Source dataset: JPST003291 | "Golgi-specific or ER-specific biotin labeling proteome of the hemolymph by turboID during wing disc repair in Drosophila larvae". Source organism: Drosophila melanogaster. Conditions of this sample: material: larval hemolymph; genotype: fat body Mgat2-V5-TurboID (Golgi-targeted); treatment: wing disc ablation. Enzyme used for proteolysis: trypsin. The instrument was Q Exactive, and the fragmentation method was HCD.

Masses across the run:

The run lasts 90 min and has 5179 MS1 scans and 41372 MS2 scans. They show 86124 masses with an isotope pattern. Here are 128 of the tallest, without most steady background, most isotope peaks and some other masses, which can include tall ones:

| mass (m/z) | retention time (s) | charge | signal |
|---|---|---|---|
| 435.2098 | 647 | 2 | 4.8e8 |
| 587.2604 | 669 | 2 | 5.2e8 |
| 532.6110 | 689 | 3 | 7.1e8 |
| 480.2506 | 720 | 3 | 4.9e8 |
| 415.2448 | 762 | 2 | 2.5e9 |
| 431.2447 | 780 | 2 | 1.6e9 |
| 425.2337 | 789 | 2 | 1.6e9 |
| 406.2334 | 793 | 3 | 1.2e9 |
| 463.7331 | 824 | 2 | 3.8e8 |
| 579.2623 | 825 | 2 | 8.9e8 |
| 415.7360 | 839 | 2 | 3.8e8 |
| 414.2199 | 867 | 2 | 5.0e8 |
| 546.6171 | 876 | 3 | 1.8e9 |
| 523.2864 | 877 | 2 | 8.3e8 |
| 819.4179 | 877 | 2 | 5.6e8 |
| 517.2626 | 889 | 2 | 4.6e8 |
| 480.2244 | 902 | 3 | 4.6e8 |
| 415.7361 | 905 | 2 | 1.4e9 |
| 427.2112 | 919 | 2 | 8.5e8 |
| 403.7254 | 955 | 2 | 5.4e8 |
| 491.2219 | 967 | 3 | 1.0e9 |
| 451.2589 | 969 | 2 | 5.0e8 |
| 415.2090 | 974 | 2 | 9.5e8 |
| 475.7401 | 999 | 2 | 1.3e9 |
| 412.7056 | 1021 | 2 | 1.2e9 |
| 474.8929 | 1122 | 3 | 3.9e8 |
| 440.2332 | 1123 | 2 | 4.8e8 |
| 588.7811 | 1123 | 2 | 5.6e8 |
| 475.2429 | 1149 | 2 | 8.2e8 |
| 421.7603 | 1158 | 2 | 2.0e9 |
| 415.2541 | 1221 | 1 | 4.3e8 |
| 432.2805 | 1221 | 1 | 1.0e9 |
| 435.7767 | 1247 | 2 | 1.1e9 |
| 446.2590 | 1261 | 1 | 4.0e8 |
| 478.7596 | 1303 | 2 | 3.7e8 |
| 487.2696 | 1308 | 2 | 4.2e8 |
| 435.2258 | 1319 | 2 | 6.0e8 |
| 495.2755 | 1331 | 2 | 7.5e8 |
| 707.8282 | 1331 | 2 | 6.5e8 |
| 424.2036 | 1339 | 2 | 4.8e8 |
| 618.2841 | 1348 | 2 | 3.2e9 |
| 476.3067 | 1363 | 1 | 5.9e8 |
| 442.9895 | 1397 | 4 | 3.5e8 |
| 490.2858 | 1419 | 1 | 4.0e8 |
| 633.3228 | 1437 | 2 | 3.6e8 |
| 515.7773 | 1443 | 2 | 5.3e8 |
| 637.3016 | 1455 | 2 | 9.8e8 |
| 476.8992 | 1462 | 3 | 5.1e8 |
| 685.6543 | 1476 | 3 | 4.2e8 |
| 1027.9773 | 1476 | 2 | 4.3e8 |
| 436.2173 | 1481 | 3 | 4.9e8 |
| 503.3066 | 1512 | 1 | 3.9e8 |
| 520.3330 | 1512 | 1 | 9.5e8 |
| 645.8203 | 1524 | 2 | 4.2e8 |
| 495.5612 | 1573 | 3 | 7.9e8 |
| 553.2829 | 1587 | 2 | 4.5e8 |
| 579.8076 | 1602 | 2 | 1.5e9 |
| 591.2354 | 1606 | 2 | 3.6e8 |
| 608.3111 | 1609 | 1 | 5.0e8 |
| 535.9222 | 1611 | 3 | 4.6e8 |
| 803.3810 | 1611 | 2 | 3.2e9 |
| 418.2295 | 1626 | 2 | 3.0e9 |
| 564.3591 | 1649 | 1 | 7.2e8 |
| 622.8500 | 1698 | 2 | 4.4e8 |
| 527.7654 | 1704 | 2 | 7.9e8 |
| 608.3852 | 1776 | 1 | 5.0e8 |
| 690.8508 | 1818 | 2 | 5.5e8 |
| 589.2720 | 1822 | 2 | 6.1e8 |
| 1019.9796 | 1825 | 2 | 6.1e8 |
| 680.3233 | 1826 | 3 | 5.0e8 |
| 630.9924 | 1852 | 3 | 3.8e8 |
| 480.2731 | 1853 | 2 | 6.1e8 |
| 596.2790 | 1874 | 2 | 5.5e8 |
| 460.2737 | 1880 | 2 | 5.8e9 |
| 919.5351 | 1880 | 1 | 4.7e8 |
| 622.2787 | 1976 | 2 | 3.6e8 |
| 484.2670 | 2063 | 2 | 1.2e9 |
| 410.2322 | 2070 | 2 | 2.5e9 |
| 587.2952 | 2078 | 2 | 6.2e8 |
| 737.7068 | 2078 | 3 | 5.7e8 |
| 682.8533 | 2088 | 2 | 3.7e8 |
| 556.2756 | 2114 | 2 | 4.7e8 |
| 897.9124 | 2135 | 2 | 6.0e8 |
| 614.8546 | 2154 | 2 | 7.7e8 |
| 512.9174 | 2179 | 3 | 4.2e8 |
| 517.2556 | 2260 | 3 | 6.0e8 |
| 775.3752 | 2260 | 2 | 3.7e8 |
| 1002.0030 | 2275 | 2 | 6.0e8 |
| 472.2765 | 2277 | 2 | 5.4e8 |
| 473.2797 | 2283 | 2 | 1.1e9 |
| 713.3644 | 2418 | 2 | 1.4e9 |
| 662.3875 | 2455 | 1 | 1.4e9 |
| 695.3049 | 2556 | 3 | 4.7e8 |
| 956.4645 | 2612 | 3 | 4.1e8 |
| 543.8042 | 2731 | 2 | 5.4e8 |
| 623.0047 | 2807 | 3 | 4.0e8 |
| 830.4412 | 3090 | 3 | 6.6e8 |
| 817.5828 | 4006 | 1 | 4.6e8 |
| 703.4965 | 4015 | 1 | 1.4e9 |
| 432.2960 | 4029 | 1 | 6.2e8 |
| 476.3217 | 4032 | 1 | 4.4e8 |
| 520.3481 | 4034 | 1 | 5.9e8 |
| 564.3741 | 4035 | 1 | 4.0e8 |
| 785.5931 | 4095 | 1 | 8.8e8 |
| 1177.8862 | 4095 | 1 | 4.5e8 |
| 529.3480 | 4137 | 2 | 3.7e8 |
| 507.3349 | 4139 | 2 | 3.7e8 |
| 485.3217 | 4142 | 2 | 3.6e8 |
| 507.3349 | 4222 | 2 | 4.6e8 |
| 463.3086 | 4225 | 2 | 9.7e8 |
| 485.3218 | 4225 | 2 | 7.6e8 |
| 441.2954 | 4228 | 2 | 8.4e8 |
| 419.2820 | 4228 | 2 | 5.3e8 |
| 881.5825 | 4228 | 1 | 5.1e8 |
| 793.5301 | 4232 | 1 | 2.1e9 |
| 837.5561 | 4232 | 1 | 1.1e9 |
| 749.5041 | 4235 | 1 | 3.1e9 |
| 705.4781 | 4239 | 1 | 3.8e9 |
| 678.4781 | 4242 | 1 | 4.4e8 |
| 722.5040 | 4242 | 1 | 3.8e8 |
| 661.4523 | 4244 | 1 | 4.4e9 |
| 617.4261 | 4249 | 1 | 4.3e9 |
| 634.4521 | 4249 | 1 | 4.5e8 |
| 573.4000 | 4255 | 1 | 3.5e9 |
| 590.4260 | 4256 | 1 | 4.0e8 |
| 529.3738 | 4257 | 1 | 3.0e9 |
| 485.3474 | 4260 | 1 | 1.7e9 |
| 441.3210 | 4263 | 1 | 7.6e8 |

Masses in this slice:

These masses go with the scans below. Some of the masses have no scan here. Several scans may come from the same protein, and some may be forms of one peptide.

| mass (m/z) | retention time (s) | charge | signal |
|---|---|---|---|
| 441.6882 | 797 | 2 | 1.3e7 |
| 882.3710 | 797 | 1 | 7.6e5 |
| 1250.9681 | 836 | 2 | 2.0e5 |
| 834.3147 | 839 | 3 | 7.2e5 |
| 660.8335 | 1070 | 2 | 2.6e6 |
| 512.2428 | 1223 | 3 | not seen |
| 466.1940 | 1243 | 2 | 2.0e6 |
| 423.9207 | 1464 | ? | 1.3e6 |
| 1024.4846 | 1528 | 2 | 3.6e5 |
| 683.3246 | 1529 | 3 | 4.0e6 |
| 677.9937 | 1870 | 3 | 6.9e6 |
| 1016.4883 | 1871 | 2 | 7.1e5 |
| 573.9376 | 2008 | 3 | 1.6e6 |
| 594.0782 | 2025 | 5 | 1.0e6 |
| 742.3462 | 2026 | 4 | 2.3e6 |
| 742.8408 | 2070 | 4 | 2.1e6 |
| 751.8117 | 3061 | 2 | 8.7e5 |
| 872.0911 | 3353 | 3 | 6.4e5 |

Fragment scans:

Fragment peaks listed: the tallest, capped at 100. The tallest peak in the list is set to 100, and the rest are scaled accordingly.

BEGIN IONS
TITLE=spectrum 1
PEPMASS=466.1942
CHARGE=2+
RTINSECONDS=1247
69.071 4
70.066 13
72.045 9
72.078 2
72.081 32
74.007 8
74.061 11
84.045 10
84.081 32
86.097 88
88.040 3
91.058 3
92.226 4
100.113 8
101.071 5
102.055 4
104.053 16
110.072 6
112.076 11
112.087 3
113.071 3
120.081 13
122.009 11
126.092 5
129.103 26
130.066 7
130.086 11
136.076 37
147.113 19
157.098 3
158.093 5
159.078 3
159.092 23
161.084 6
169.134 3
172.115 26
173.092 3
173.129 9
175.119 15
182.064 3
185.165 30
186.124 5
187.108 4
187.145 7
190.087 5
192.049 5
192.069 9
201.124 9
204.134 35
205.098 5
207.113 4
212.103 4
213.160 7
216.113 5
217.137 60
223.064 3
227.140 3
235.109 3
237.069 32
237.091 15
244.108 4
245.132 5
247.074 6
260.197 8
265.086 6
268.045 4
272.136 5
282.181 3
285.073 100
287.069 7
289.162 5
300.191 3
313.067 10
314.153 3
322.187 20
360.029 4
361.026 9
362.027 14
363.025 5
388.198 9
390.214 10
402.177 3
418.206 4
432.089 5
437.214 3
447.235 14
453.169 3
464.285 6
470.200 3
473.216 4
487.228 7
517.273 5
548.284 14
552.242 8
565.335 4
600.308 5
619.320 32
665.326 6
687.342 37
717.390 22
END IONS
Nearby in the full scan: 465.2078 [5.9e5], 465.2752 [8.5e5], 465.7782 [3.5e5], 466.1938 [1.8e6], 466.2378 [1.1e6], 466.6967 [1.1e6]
Proposed sequence: C[+45.9877]YATGWGK
Posterior probability: 0.90
Fragment annotation: 147.113 [y1], 204.134 [y2], 390.214 [y3], 447.235 [y4], 548.284 [y5], 619.320 [y6], 313.067 [b2], 129.103 [y1-18], 130.086 [y1-17], 186.124 [y2-18], 187.108 [y2-17], 122.009 [a1], 285.073 [a2], 402.177 [internal TGWG], 74.061 [immonium T], 84.081 [immonium K-17], 136.076 [immonium Y], 159.092 [immonium W]

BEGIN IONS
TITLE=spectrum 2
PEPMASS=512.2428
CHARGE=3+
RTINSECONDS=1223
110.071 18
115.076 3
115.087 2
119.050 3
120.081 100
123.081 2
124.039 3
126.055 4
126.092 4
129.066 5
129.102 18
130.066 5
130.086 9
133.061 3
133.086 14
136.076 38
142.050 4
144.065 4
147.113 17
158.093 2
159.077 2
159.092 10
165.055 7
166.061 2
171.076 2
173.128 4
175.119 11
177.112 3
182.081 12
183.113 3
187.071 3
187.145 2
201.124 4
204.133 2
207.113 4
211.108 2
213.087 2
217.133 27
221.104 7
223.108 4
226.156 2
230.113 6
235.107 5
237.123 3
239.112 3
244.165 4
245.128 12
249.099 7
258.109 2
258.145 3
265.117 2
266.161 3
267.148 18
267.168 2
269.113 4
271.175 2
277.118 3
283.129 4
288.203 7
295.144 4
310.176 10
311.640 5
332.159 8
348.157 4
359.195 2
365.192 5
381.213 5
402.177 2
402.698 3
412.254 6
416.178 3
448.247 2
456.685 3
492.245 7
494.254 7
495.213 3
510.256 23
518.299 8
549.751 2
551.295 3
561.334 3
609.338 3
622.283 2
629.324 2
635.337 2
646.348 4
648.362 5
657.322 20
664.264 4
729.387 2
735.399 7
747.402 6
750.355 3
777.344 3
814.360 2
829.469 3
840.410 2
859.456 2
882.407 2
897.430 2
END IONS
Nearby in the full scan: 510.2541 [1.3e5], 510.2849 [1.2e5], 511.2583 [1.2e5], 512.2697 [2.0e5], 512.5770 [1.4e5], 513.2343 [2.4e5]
Proposed sequence: AGEWDTQTQTEIR
Posterior probability: 0.90
Fragment annotation: 175.119 [y1], 288.203 [y2], 518.299 [y4], 646.348 [y5], 747.402 [y6], 129.066 [b2], 258.109 [b3], 158.093 [y1-17], 271.175 [y2-17], 629.324 [y5-17], 729.387 [y6-18], 230.113 [a3], 159.092 [immonium W]

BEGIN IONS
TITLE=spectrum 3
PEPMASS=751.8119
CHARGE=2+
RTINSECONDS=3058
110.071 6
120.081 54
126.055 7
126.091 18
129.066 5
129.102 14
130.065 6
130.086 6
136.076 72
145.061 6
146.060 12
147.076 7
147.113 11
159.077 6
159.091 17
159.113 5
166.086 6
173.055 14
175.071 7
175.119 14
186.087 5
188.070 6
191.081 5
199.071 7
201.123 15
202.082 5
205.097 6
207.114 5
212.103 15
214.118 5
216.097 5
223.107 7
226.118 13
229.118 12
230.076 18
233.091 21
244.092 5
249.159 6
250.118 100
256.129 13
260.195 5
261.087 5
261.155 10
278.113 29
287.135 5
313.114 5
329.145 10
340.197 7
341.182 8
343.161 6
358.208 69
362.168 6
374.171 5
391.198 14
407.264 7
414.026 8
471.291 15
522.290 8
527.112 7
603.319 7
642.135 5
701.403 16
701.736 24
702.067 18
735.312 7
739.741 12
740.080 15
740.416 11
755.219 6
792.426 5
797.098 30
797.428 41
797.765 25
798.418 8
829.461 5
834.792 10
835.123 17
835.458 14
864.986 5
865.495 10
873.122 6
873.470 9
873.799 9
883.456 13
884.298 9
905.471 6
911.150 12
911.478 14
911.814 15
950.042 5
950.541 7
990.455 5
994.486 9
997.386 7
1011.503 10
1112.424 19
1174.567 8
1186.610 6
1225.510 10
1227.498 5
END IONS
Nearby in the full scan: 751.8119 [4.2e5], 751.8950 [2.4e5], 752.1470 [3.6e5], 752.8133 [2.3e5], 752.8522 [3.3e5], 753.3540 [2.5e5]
Proposed sequence: NYLDLC[+45.9877]C[+45.9877]DLPNK
Posterior probability: 0.90
Fragment annotation: 147.113 [y1], 261.155 [y2], 358.208 [y3], 471.291 [y4], 735.312 [y6], 997.386 [y8], 1112.424 [y9], 1225.510 [y10], 278.113 [b2], 391.198 [b3], 129.102 [y1-18], 130.086 [y1-17], 340.197 [y3-18], 341.182 [y3-17], 261.087 [b2-17], 374.171 [b3-17], 250.118 [a2], 414.026 [internal C[+45.9877]C[+45.9877]D], 527.112 [internal DLC[+45.9877]C[+45.9877]], 136.076 [immonium Y]

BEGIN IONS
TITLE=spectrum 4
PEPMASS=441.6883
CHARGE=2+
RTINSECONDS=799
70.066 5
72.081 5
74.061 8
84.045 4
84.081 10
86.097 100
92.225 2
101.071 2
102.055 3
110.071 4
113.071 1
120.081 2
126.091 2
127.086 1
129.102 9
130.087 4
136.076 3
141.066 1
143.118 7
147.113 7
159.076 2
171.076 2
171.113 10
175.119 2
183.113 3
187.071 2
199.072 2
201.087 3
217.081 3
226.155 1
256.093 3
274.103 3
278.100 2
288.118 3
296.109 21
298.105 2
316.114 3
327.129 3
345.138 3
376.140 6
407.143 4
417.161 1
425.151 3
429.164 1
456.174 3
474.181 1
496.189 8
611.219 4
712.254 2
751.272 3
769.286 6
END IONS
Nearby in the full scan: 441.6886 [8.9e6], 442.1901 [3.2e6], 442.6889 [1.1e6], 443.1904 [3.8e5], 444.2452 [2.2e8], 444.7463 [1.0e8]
Proposed sequence: LGTDAEC[+45.9877]K
Posterior probability: 0.90
Fragment annotation: 147.113 [y1], 296.109 [y2], 425.151 [y3], 496.189 [y4], 611.219 [y5], 769.286 [y7], 171.113 [b2], 129.102 [y1-18], 130.087 [y1-17], 278.100 [y2-18], 407.143 [y3-18], 751.272 [y7-18], 376.140 [y7-18^2+], 143.118 [a2], 141.066 [internal GT-18], 159.076 [internal GT], 187.071 [internal DA], 199.072 [internal TD-18], 201.087 [internal AE], 217.081 [internal TD], 256.093 [internal GTD-18], 274.103 [internal GTD], 288.118 [internal TDA], 298.105 [internal DAE-18], 316.114 [internal DAE], 345.138 [internal GTDA], 417.161 [internal TDAE], 74.061 [immonium T], 84.045 [immonium E-18], 84.081 [immonium K-17], 86.097 [immonium L/I], 102.055 [immonium E]

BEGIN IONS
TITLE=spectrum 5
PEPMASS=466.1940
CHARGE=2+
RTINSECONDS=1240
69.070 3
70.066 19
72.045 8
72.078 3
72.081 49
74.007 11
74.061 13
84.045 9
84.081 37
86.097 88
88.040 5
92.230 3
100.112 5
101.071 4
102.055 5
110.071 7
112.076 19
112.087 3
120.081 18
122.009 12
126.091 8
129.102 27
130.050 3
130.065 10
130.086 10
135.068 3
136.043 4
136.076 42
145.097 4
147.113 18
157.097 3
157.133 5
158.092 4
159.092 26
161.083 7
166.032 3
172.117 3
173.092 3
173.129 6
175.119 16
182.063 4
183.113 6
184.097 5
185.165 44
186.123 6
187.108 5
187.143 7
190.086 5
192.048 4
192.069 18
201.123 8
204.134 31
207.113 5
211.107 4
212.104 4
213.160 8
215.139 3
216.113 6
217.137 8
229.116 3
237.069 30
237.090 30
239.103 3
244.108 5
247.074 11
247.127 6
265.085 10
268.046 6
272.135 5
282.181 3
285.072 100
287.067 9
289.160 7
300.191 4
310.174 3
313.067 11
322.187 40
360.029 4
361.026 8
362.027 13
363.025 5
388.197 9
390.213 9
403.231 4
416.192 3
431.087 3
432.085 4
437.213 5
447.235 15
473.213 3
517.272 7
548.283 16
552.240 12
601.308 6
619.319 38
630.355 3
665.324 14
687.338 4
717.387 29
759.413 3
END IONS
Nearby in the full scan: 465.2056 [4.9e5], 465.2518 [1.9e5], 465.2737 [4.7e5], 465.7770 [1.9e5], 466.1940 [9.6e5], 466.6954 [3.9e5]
The same precursor as scan 1 and at about the same time. The peaks in common include scan 1's b2, y1, y2, y3, y4, y5 and y6.
Proposed sequence: C[+45.9877]YATGWGK
Posterior probability: 0.90
Fragment annotation: 147.113 [y1], 204.134 [y2], 390.213 [y3], 447.235 [y4], 548.283 [y5], 619.319 [y6], 313.067 [b2], 129.102 [y1-18], 130.086 [y1-17], 186.123 [y2-18], 187.108 [y2-17], 601.308 [y6-18], 122.009 [a1], 285.072 [a2], 416.192 [internal ATGW], 74.061 [immonium T], 84.081 [immonium K-17], 136.076 [immonium Y], 159.092 [immonium W]

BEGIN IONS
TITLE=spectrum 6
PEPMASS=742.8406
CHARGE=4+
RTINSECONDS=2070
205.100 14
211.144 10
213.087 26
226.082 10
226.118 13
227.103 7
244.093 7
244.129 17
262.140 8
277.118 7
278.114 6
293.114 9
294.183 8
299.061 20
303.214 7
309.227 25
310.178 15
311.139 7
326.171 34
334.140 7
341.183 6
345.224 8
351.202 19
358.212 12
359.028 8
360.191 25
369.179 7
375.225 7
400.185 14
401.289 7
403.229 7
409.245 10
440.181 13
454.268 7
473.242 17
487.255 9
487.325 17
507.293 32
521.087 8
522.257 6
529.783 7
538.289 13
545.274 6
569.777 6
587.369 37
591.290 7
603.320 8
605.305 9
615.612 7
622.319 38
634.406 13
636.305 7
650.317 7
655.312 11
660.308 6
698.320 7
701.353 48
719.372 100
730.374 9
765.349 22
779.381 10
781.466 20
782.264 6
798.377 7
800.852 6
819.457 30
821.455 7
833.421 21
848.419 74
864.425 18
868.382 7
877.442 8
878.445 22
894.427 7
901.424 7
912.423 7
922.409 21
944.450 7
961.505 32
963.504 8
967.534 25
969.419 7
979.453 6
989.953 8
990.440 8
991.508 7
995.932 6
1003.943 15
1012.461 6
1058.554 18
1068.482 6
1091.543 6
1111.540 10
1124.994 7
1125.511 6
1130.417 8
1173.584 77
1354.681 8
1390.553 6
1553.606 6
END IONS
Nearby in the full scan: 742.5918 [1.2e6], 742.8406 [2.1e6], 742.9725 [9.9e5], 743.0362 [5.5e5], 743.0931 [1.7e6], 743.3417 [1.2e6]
Proposed sequence: KDPIFEFKPDHPEGC[+45.9877]GYQNPN[+0.9840]GVGFK isolated at M+1
Posterior probability: 0.90
Fragment annotation: 294.183 [y2], 351.202 [y3], 507.293 [y5], 622.319 [y6], 719.372 [y7], 360.191 [y7^2+], 833.421 [y8], 591.290 [y11^2+], 244.129 [b2], 341.183 [b3], 454.268 [b4], 730.374 [b6], 877.442 [b7], 1354.681 [b11], 922.409 [b16^2+], 1003.943 [b17^2+], 1124.994 [b19^2+], 944.450 [y9-17], 226.118 [b2-18], 227.103 [b2-17], 326.171 [internal DPI], 358.212 [internal PIF], 369.179 [internal PN[+0.9840]GV], 473.242 [internal DPIF], 487.255 [internal PIFE], 878.445 [b7 isotope]

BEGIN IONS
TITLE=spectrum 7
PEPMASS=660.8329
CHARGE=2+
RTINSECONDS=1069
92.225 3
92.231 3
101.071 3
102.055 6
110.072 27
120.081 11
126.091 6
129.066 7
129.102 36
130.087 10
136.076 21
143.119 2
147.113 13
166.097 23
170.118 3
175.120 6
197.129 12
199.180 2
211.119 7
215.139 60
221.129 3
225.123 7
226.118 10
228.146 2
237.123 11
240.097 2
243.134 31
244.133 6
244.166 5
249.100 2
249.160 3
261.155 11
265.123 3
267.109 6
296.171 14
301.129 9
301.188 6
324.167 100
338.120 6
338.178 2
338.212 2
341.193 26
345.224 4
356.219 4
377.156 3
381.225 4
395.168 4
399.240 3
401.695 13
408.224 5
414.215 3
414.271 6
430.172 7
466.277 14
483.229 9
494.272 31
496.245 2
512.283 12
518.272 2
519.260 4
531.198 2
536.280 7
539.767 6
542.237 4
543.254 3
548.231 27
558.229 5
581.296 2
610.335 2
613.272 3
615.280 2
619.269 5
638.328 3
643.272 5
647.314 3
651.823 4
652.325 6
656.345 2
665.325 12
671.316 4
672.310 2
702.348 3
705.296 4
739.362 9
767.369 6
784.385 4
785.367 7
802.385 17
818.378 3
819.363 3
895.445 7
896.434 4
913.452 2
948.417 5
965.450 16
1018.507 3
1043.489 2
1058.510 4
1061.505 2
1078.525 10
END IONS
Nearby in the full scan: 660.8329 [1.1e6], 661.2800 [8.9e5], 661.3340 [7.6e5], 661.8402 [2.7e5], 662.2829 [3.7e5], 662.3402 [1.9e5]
Proposed sequence: EIIYHEQFNK
Posterior probability: 0.99
Fragment annotation: 147.113 [y1], 261.155 [y2], 408.224 [y3], 536.280 [y4], 665.325 [y5], 802.385 [y6], 401.695 [y6^2+], 965.450 [y7], 483.229 [y7^2+], 1078.525 [y8], 539.767 [y8^2+], 243.134 [b2], 356.219 [b3], 656.345 [b5], 129.102 [y1-18], 130.087 [y1-17], 518.272 [y4-18], 519.260 [y4-17], 647.314 [y5-18], 785.367 [y6-17], 948.417 [y7-17], 1061.505 [y8-17], 225.123 [b2-18], 338.212 [b3-18], 638.328 [b5-18], 767.369 [b6-18], 1043.489 [b8-17], 102.055 [a1], 215.139 [a2], 651.823 [p-18^2+], 652.325 [p-17^2+], 249.100 [internal HE-18], 267.109 [internal HE], 301.129 [internal YH], 377.156 [internal HEQ-18], 395.168 [internal HEQ], 414.215 [internal IYH], 430.172 [internal YHE], 542.237 [internal HEQF], 543.254 [internal IYHE], 558.229 [internal YHEQ], 101.071 [immonium Q], 110.072 [immonium H], 120.081 [immonium F], 136.076 [immonium Y]

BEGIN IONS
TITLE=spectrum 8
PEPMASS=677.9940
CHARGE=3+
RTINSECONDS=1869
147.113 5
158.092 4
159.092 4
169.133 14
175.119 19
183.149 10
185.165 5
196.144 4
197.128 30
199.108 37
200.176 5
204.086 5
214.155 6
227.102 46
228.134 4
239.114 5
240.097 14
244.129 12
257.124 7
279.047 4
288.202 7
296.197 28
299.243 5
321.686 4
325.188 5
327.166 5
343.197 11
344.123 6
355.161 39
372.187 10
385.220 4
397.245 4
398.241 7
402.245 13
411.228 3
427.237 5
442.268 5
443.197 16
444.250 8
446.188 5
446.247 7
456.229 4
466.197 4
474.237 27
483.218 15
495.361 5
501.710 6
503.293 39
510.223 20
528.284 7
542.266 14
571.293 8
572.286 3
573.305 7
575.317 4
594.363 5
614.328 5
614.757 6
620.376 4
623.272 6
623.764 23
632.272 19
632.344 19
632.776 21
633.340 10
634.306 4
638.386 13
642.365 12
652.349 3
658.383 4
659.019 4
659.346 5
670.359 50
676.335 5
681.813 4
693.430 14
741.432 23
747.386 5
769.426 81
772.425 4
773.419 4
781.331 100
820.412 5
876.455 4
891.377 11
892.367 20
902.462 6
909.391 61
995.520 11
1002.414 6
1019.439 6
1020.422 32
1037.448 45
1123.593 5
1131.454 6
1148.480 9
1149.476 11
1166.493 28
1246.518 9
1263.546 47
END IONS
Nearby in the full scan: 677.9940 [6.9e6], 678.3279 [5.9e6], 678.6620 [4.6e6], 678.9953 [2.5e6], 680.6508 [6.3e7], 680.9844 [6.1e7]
Proposed sequence: KVDMPVVPEQQC[+45.9877]ETNLR
Posterior probability: 0.90
Fragment annotation: 175.119 [y1], 288.202 [y2], 402.245 [y3], 503.293 [y4], 781.331 [y6], 909.391 [y7], 1037.448 [y8], 1166.493 [y9], 1263.546 [y10], 632.272 [y10^2+], 681.813 [y11^2+], 343.197 [b3], 474.237 [b4], 571.293 [b5], 670.359 [b6], 769.426 [b7], 385.220 [b7^2+], 995.520 [b9], 158.092 [y1-17], 614.328 [y5-18], 891.377 [y7-18], 892.367 [y7-17], 1019.439 [y8-18], 1020.422 [y8-17], 510.223 [y8-18^2+], 1148.480 [y9-18], 1149.476 [y9-17], 1246.518 [y10-17], 623.272 [y10-18^2+], 623.764 [y10-17^2+], 325.188 [b3-18], 456.229 [b4-18], 652.349 [b6-18], 327.166 [b6-17^2+], 200.176 [a2], 642.365 [a6], 741.432 [a7], 169.133 [internal PV-28], 197.128 [internal PV], 199.108 [internal PE-28], 227.102 [internal PE], 228.134 [internal NL], 257.124 [internal QQ], 279.047 [internal C[+45.9877]E], 296.197 [internal PVV], 355.161 [internal PEQ], 427.237 [internal MPVV], 443.197 [internal VDMP], 483.218 [internal PEQQ], 632.776 [y10^2+ isotope]

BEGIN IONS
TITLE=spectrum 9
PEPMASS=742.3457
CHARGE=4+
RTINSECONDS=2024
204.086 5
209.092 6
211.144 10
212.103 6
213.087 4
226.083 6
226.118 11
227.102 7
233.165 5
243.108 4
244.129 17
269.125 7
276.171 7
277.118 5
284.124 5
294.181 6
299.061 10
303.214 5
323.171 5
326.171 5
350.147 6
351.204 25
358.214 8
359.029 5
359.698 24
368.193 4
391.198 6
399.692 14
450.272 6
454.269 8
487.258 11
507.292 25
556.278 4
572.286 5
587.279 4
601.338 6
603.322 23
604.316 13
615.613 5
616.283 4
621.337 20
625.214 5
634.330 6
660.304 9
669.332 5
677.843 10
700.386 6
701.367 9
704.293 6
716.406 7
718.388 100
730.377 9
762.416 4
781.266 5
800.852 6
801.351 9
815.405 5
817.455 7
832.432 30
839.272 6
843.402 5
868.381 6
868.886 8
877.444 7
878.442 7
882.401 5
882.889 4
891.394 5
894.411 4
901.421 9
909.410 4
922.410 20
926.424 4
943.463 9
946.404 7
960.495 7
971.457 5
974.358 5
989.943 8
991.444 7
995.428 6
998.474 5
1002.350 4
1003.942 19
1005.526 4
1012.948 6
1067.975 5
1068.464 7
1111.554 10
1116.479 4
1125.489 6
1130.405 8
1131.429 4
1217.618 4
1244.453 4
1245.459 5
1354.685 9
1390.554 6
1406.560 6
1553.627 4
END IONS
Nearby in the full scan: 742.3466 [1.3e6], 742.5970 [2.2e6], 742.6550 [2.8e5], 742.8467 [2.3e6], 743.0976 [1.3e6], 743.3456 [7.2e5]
Proposed sequence: KDPIFEFKPDHPEGC[+45.9877]GYQNPNGVGFK
Posterior probability: 0.90
Fragment annotation: 294.181 [y2], 351.204 [y3], 450.272 [y4], 507.292 [y5], 621.337 [y6], 718.388 [y7], 359.698 [y7^2+], 832.432 [y8], 960.495 [y9], 244.129 [b2], 454.269 [b4], 601.338 [b5], 730.377 [b6], 877.444 [b7], 1217.618 [b10], 1354.685 [b11], 677.843 [b11^2+], 922.410 [b16^2+], 1003.942 [b17^2+], 1067.975 [b18^2+], 276.171 [y2-18], 701.367 [y7-17], 815.405 [y8-17], 943.463 [y9-17], 226.118 [b2-18], 227.102 [b2-17], 323.171 [b3-18], 669.332 [b11-17^2+], 995.428 [b17-17^2+], 1116.479 [b19-17^2+], 211.144 [internal PI], 212.103 [internal NP], 213.087 [internal DP], 243.108 [internal QN], 269.125 [internal PNG], 277.118 [internal FE], 284.124 [internal PEG], 326.171 [internal DPI], 350.147 [internal PDH], 358.214 [internal PIF], 368.193 [internal PNGV], 487.258 [internal PIFE], 572.286 [internal PNGVGF], 762.416 [internal PIFEFK], 878.442 [b7 isotope]

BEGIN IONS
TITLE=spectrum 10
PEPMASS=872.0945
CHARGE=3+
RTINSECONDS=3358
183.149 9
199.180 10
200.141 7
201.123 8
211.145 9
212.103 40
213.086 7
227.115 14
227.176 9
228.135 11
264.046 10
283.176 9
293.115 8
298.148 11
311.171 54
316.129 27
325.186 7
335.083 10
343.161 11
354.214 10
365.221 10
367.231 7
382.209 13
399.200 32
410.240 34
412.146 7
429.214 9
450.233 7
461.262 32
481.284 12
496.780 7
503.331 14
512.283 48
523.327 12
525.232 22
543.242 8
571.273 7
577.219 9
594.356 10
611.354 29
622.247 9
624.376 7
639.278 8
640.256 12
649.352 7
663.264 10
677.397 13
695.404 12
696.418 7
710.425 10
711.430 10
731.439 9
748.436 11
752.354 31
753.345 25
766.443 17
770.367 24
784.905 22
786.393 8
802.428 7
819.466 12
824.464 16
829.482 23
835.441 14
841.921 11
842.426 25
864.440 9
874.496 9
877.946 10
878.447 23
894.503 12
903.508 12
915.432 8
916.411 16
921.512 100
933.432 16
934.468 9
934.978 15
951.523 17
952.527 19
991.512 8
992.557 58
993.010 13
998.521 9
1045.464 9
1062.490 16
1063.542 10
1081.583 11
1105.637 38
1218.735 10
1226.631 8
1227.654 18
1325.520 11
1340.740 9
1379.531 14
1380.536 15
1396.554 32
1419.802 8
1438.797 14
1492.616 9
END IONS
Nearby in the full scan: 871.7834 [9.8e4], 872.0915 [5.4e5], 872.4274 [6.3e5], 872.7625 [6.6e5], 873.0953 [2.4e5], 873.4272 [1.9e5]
Proposed sequence: EEGNLNLYEC[+45.9877]GGALIAPNVVLTAAH
Posterior probability: 0.90
Fragment annotation: 227.115 [y2], 298.148 [y3], 399.200 [y4], 512.283 [y5], 611.354 [y6], 710.425 [y7], 824.464 [y8], 921.512 [y9], 461.262 [y9^2+], 992.557 [y10], 496.780 [y10^2+], 1105.637 [y11], 1218.735 [y12], 543.242 [b5], 770.367 [b7], 933.432 [b8], 1325.520 [b12], 1396.554 [b13], 903.508 [y9-18], 412.146 [b4-18], 525.232 [b5-18], 639.278 [b6-18], 640.256 [b6-17], 752.354 [b7-18], 753.345 [b7-17], 915.432 [b8-18], 916.411 [b8-17], 1379.531 [b13-17], 1492.616 [b14-17], 199.180 [internal LI-28], 200.141 [internal NL-28], 212.103 [internal PN], 227.176 [internal LI], 228.135 [internal NL], 264.046 [internal C[+45.9877]GG], 293.115 [internal YE], 311.171 [internal PNV], 335.083 [internal C[+45.9877]GGA], 382.209 [internal APNV], 410.240 [internal PNVV], 523.327 [internal PNVVL], 624.376 [internal PNVVLT], 1380.536 [b13-17 isotope]

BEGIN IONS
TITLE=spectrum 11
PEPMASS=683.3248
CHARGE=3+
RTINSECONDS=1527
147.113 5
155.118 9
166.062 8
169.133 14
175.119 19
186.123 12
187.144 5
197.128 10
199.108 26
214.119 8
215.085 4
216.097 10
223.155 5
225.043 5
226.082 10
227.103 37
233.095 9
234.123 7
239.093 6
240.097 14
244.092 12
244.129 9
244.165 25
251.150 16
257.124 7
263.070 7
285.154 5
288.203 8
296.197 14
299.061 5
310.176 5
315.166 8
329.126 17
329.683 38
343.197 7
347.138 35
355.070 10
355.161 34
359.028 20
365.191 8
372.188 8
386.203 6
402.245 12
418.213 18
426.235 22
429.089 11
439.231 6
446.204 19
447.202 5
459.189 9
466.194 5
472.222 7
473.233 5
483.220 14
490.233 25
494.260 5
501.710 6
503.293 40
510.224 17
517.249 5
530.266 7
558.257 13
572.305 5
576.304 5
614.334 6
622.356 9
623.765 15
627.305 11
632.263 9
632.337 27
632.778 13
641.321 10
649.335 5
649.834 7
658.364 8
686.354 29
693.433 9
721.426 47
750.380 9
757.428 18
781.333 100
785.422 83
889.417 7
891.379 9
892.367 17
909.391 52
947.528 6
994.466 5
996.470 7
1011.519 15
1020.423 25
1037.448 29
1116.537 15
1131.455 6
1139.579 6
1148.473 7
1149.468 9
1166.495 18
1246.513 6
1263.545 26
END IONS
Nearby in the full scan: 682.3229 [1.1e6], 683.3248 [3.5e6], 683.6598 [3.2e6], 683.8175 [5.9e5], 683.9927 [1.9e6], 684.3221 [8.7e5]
Against scan 8, the neutral mass is about 15.99 Da heavier. Recurring here: that scan's y2, y3, y4, y6, y7, y8, y9 and y10. Moved by the same mass: scan 8's b4 to 490.233, b6 to 686.354, b7 to 785.422, b9 to 1011.519.
Proposed sequence: KVDM[+15.9949]PVVPEQQC[+45.9877]ETNLR
Posterior probability: 0.90
Fragment annotation: 175.119 [y1], 288.203 [y2], 402.245 [y3], 503.293 [y4], 632.337 [y5], 781.333 [y6], 909.391 [y7], 1037.448 [y8], 1166.495 [y9], 1263.545 [y10], 343.197 [b3], 490.233 [b4], 686.354 [b6], 785.422 [b7], 1011.519 [b9], 1139.579 [b10], 891.379 [y7-18], 892.367 [y7-17], 1020.423 [y8-17], 510.224 [y8-18^2+], 1148.473 [y9-18], 1149.468 [y9-17], 1246.513 [y10-17], 623.765 [y10-17^2+], 426.235 [b4-64], 472.222 [b4-18], 622.356 [b6-64], 721.426 [b7-64], 757.428 [a7], 169.133 [internal PV-28], 197.128 [internal PV], 199.108 [internal PE-28], 216.097 [internal TN], 227.103 [internal PE], 257.124 [internal QQ], 263.070 [internal DM[+15.9949]], 296.197 [internal PVV], 355.161 [internal PEQ], 459.189 [internal VDM[+15.9949]P], 483.220 [internal PEQQ]

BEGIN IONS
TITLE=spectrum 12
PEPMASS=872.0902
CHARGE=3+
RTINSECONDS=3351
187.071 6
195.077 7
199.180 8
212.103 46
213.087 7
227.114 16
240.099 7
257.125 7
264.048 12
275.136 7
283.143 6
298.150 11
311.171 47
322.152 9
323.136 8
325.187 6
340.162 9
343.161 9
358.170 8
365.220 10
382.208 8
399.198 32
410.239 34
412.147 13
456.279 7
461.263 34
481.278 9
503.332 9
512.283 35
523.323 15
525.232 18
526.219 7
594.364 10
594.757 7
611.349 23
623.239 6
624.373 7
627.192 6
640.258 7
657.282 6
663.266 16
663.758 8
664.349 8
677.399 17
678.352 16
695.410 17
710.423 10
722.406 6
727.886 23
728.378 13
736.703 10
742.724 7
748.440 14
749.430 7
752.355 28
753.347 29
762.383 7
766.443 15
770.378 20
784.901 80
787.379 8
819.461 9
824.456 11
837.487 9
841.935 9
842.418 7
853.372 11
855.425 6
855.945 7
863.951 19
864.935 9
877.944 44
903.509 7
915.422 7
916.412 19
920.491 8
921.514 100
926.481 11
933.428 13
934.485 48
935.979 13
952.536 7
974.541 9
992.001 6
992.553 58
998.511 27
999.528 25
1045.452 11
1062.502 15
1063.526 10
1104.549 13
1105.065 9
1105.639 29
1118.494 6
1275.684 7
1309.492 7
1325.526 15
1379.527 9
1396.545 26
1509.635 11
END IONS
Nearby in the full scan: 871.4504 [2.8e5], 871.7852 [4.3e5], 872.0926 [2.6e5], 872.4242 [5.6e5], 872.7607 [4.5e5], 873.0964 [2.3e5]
Same precursor as scan 10 and at about the same time. Shared peaks include that scan's y5, y6, y7, y8, y9, y9^2+, y10 and y11.
Proposed sequence: EEGNLNLYEC[+45.9877]GGALIAPNVVLTAAH
Posterior probability: 0.90
Fragment annotation: 227.114 [y2], 298.150 [y3], 399.198 [y4], 512.283 [y5], 611.349 [y6], 710.423 [y7], 824.456 [y8], 921.514 [y9], 461.263 [y9^2+], 992.553 [y10], 1105.639 [y11], 657.282 [b6], 770.378 [b7], 933.428 [b8], 1325.526 [b12], 1396.545 [b13], 1509.635 [b14], 903.509 [y9-18], 974.541 [y10-18], 412.147 [b4-18], 525.232 [b5-18], 526.219 [b5-17], 640.258 [b6-17], 752.355 [b7-18], 753.347 [b7-17], 915.422 [b8-18], 916.412 [b8-17], 1045.452 [b9-17], 1379.527 [b13-17], 264.048 [internal C[+45.9877]GG], 311.171 [internal PNV], 382.208 [internal APNV], 410.239 [internal PNVV], 523.323 [internal PNVVL], 624.373 [internal PNVVLT]

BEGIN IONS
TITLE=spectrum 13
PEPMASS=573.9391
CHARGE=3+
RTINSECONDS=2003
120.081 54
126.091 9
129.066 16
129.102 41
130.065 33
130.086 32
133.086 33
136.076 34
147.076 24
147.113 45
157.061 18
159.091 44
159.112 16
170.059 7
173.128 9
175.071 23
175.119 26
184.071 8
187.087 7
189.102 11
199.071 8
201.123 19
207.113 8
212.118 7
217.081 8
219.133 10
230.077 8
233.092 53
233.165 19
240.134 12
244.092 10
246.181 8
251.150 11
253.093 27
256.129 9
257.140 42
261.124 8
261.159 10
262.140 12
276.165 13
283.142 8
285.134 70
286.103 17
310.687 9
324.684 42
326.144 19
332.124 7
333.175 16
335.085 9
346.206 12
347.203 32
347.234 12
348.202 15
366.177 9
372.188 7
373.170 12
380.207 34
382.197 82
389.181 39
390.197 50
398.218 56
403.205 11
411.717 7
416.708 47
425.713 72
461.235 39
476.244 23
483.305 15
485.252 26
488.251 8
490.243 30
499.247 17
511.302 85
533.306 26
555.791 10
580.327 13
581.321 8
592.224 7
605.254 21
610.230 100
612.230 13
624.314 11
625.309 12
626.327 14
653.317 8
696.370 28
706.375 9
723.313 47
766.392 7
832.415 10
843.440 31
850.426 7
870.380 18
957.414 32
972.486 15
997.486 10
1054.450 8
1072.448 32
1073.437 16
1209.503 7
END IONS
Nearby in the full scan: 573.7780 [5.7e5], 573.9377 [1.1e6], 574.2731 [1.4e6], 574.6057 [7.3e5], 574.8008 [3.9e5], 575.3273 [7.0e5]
Proposed sequence: HFILHDSFIC[+45.9877]AGGEK
Posterior probability: 0.90
Fragment annotation: 147.113 [y1], 333.175 [y3], 390.197 [y4], 461.235 [y5], 610.230 [y6], 723.313 [y7], 870.380 [y8], 957.414 [y9], 1072.448 [y10], 1209.503 [y11], 605.254 [y11^2+], 285.134 [b2], 398.218 [b3], 511.302 [b4], 324.684 [b5^2+], 382.197 [b6^2+], 850.426 [b7], 425.713 [b7^2+], 997.486 [b8], 499.247 [b8^2+], 555.791 [b9^2+], 129.102 [y1-18], 130.086 [y1-17], 372.188 [y4-18], 373.170 [y4-17], 187.087 [y4-17^2+], 592.224 [y6-18], 380.207 [b3-18], 832.415 [b7-18], 416.708 [b7-18^2+], 490.243 [b8-18^2+], 257.140 [a2], 483.305 [a4], 129.066 [internal AG], 233.165 [internal FI-28], 244.092 [internal GGE], 251.150 [internal LH], 253.093 [internal HD], 261.159 [internal FI], 335.085 [internal C[+45.9877]AGG], 366.177 [internal LHD], 120.081 [immonium F]
Another precursor seems to contribute: SSEFYWTVK, charge 2, m/z 573.78; its peaks: 175.071 [b2], 246.181 [y2], 533.306 [y4], 696.370 [y5], 843.440 [y6], 972.486 [y7]

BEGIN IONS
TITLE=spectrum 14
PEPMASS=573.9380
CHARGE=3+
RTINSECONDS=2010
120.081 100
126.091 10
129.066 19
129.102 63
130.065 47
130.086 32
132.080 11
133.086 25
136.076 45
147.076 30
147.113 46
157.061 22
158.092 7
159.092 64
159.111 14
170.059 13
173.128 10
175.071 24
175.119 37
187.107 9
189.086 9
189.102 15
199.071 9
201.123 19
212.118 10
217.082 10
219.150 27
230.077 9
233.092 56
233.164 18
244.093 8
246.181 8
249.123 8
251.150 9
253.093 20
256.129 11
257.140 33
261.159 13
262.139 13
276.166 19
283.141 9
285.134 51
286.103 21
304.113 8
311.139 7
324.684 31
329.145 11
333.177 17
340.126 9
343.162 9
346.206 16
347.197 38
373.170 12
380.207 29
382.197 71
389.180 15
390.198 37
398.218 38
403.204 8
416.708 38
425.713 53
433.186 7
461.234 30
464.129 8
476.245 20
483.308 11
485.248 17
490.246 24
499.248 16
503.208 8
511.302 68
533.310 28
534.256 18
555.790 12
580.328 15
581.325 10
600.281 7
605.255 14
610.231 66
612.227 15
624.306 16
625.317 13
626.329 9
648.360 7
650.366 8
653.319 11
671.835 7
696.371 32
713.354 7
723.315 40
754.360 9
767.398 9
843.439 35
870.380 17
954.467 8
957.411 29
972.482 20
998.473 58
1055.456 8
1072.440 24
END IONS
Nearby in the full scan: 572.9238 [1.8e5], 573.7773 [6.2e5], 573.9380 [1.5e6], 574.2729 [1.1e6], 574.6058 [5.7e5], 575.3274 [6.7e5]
Same precursor as scan 13 and at about the same time. The peaks in common include that scan's y4, y5, y6, y7, y8, y9, y10 and y11^2+.
Proposed sequence: HFILHDSFIC[+45.9877]AGGEK
Posterior probability: 0.90
Fragment annotation: 147.113 [y1], 333.177 [y3], 390.198 [y4], 461.234 [y5], 610.231 [y6], 723.315 [y7], 870.380 [y8], 957.411 [y9], 1072.440 [y10], 605.255 [y11^2+], 285.134 [b2], 398.218 [b3], 511.302 [b4], 648.360 [b5], 324.684 [b5^2+], 382.197 [b6^2+], 425.713 [b7^2+], 499.248 [b8^2+], 555.790 [b9^2+], 129.102 [y1-18], 130.086 [y1-17], 373.170 [y4-17], 380.207 [b3-18], 416.708 [b7-18^2+], 490.246 [b8-18^2+], 257.140 [a2], 483.308 [a4], 129.066 [internal AG], 233.164 [internal FI-28], 244.093 [internal GGE], 251.150 [internal LH], 253.093 [internal HD], 261.159 [internal FI], 340.126 [internal HDS], 120.081 [immonium F]

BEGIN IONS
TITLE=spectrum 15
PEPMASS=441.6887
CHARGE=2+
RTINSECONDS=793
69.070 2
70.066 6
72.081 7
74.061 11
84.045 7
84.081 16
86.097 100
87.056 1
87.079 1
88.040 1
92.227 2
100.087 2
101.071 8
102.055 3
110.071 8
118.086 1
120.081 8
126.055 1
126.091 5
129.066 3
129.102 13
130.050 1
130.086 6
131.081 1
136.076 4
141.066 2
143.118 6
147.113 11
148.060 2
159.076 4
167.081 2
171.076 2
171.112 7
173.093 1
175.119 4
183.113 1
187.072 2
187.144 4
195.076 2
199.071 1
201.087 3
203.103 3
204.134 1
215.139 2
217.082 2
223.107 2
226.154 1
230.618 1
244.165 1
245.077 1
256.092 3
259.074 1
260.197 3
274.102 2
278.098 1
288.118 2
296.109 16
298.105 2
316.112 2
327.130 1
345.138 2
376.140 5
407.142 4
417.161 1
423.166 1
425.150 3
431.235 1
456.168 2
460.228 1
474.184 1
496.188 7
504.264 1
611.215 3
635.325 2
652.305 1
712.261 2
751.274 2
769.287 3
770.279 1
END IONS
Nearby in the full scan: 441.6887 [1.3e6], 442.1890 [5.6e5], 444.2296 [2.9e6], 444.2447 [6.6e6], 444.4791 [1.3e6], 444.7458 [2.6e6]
The same precursor as scan 4 and at about the same time. Shared peaks include scan 4's b2, y1, y2, y3, y4, y5 and y7.
Proposed sequence: LGTDAEC[+45.9877]K
Posterior probability: 0.90
Fragment annotation: 147.113 [y1], 296.109 [y2], 425.150 [y3], 496.188 [y4], 611.215 [y5], 712.261 [y6], 769.287 [y7], 171.112 [b2], 129.102 [y1-18], 130.086 [y1-17], 278.098 [y2-18], 407.142 [y3-18], 751.274 [y7-18], 376.140 [y7-18^2+], 143.118 [a2], 244.165 [a3], 131.081 [internal GT-28], 141.066 [internal GT-18], 159.076 [internal GT], 173.093 [internal AE-28], 187.072 [internal DA], 199.071 [internal TD-18], 201.087 [internal AE], 217.082 [internal TD], 256.092 [internal GTD-18], 274.102 [internal GTD], 288.118 [internal TDA], 298.105 [internal DAE-18], 316.112 [internal DAE], 345.138 [internal GTDA], 417.161 [internal TDAE], 74.061 [immonium T], 84.045 [immonium E-18], 84.081 [immonium K-17], 86.097 [immonium L/I], 88.040 [immonium D], 102.055 [immonium E]

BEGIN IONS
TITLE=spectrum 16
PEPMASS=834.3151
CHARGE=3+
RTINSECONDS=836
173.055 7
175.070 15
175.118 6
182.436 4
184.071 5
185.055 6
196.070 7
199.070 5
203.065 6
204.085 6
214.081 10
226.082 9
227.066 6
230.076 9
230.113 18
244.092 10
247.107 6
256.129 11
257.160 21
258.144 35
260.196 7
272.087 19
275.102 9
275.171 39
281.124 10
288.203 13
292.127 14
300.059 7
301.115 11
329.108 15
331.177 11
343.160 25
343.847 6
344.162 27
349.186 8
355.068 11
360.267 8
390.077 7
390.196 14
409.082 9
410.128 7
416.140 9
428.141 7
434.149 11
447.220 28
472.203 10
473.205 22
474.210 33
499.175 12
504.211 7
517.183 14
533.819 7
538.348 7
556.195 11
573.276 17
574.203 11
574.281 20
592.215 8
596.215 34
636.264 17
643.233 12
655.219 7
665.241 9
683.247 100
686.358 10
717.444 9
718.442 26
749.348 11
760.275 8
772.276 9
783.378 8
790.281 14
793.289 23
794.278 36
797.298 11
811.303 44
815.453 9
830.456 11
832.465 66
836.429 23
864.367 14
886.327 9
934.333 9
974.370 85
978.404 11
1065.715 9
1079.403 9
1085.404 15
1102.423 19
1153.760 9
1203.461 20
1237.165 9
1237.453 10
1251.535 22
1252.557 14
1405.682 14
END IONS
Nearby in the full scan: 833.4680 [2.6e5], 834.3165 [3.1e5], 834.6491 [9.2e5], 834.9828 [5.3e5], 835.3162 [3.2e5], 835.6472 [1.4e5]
Proposed sequence: DSSGSTGSEN[+0.9840]GGSSSTQYQSC[+45.9877]GDQK
Posterior probability: 0.90
Fragment annotation: 275.171 [y2], 390.196 [y3], 447.220 [y4], 596.215 [y5], 683.247 [y6], 811.303 [y7], 974.370 [y8], 1102.423 [y9], 1203.461 [y10], 203.065 [b2], 434.149 [b5], 592.215 [b7], 257.160 [y2-18], 258.144 [y2-17], 665.241 [y6-18], 793.289 [y7-18], 794.278 [y7-17], 1085.404 [y9-17], 185.055 [b2-18], 272.087 [b3-18], 329.108 [b4-18], 416.140 [b5-18], 517.183 [b6-18], 574.203 [b7-18], 790.281 [b9-18], 175.070 [a2], 173.055 [internal N[+0.9840]G], 230.076 [internal N[+0.9840]GG], 230.113 [internal TQ], 244.092 [internal DQ], 292.127 [internal QY], 301.115 [internal GDQ], 409.082 [internal SC[+45.9877]GD]

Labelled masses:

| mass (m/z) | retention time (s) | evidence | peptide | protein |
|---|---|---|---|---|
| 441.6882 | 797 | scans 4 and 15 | LGTDAEC[+45.9877]K | Sph35 |
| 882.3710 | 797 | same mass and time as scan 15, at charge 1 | LGTDAEC[+45.9877]K | Sph35 |
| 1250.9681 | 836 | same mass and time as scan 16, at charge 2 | DSSGSTGSEN[+0.9840]GGSSSTQYQSC[+45.9877]GDQK | Sph35 |
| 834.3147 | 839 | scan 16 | DSSGSTGSEN[+0.9840]GGSSSTQYQSC[+45.9877]GDQK | Sph35 |
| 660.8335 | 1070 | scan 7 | EIIYHEQFNK | Sph35 |
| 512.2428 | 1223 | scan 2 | AGEWDTQTQTEIR | Sph35 |
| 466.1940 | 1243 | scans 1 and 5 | C[+45.9877]YATGWGK | Sph35 |
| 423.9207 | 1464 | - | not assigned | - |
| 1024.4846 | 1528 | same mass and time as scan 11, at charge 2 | KVDM[+15.9949]PVVPEQQC[+45.9877]ETNLR | Sph35 |
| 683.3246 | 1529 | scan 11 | KVDM[+15.9949]PVVPEQQC[+45.9877]ETNLR | Sph35 |
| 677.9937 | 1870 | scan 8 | KVDMPVVPEQQC[+45.9877]ETNLR | Sph35 |
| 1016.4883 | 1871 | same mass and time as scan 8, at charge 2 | KVDMPVVPEQQC[+45.9877]ETNLR | Sph35 |
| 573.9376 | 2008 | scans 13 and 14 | HFILHDSFIC[+45.9877]AGGEK | Sph35 |
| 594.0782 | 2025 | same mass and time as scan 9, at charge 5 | KDPIFEFKPDHPEGC[+45.9877]GYQNPNGVGFK | Sph35 |
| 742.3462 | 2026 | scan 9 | KDPIFEFKPDHPEGC[+45.9877]GYQNPNGVGFK | Sph35 |
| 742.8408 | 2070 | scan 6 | KDPIFEFKPDHPEGC[+45.9877]GYQNPN[+0.9840]GVGFK isolated at M+1 | Sph35 |
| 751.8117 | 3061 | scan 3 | NYLDLC[+45.9877]C[+45.9877]DLPNK | Sph35 |
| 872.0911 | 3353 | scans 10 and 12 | EEGNLNLYEC[+45.9877]GGALIAPNVVLTAAH | Sph35 |

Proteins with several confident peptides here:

- Scans 1, 2, 3, 4, 5, 6, 7, 8, 9, 10, 11, 12, 13, 14, 15 and 16: 10 peptides of Phenoloxidase-activating factor 2 (Sph35, Q9VL01). These scans cover residues 51-75, 100-119, 121-146, 169-193, 207-219, 228-237, 276-283, 298-314 and 321-335 of its 406 residues.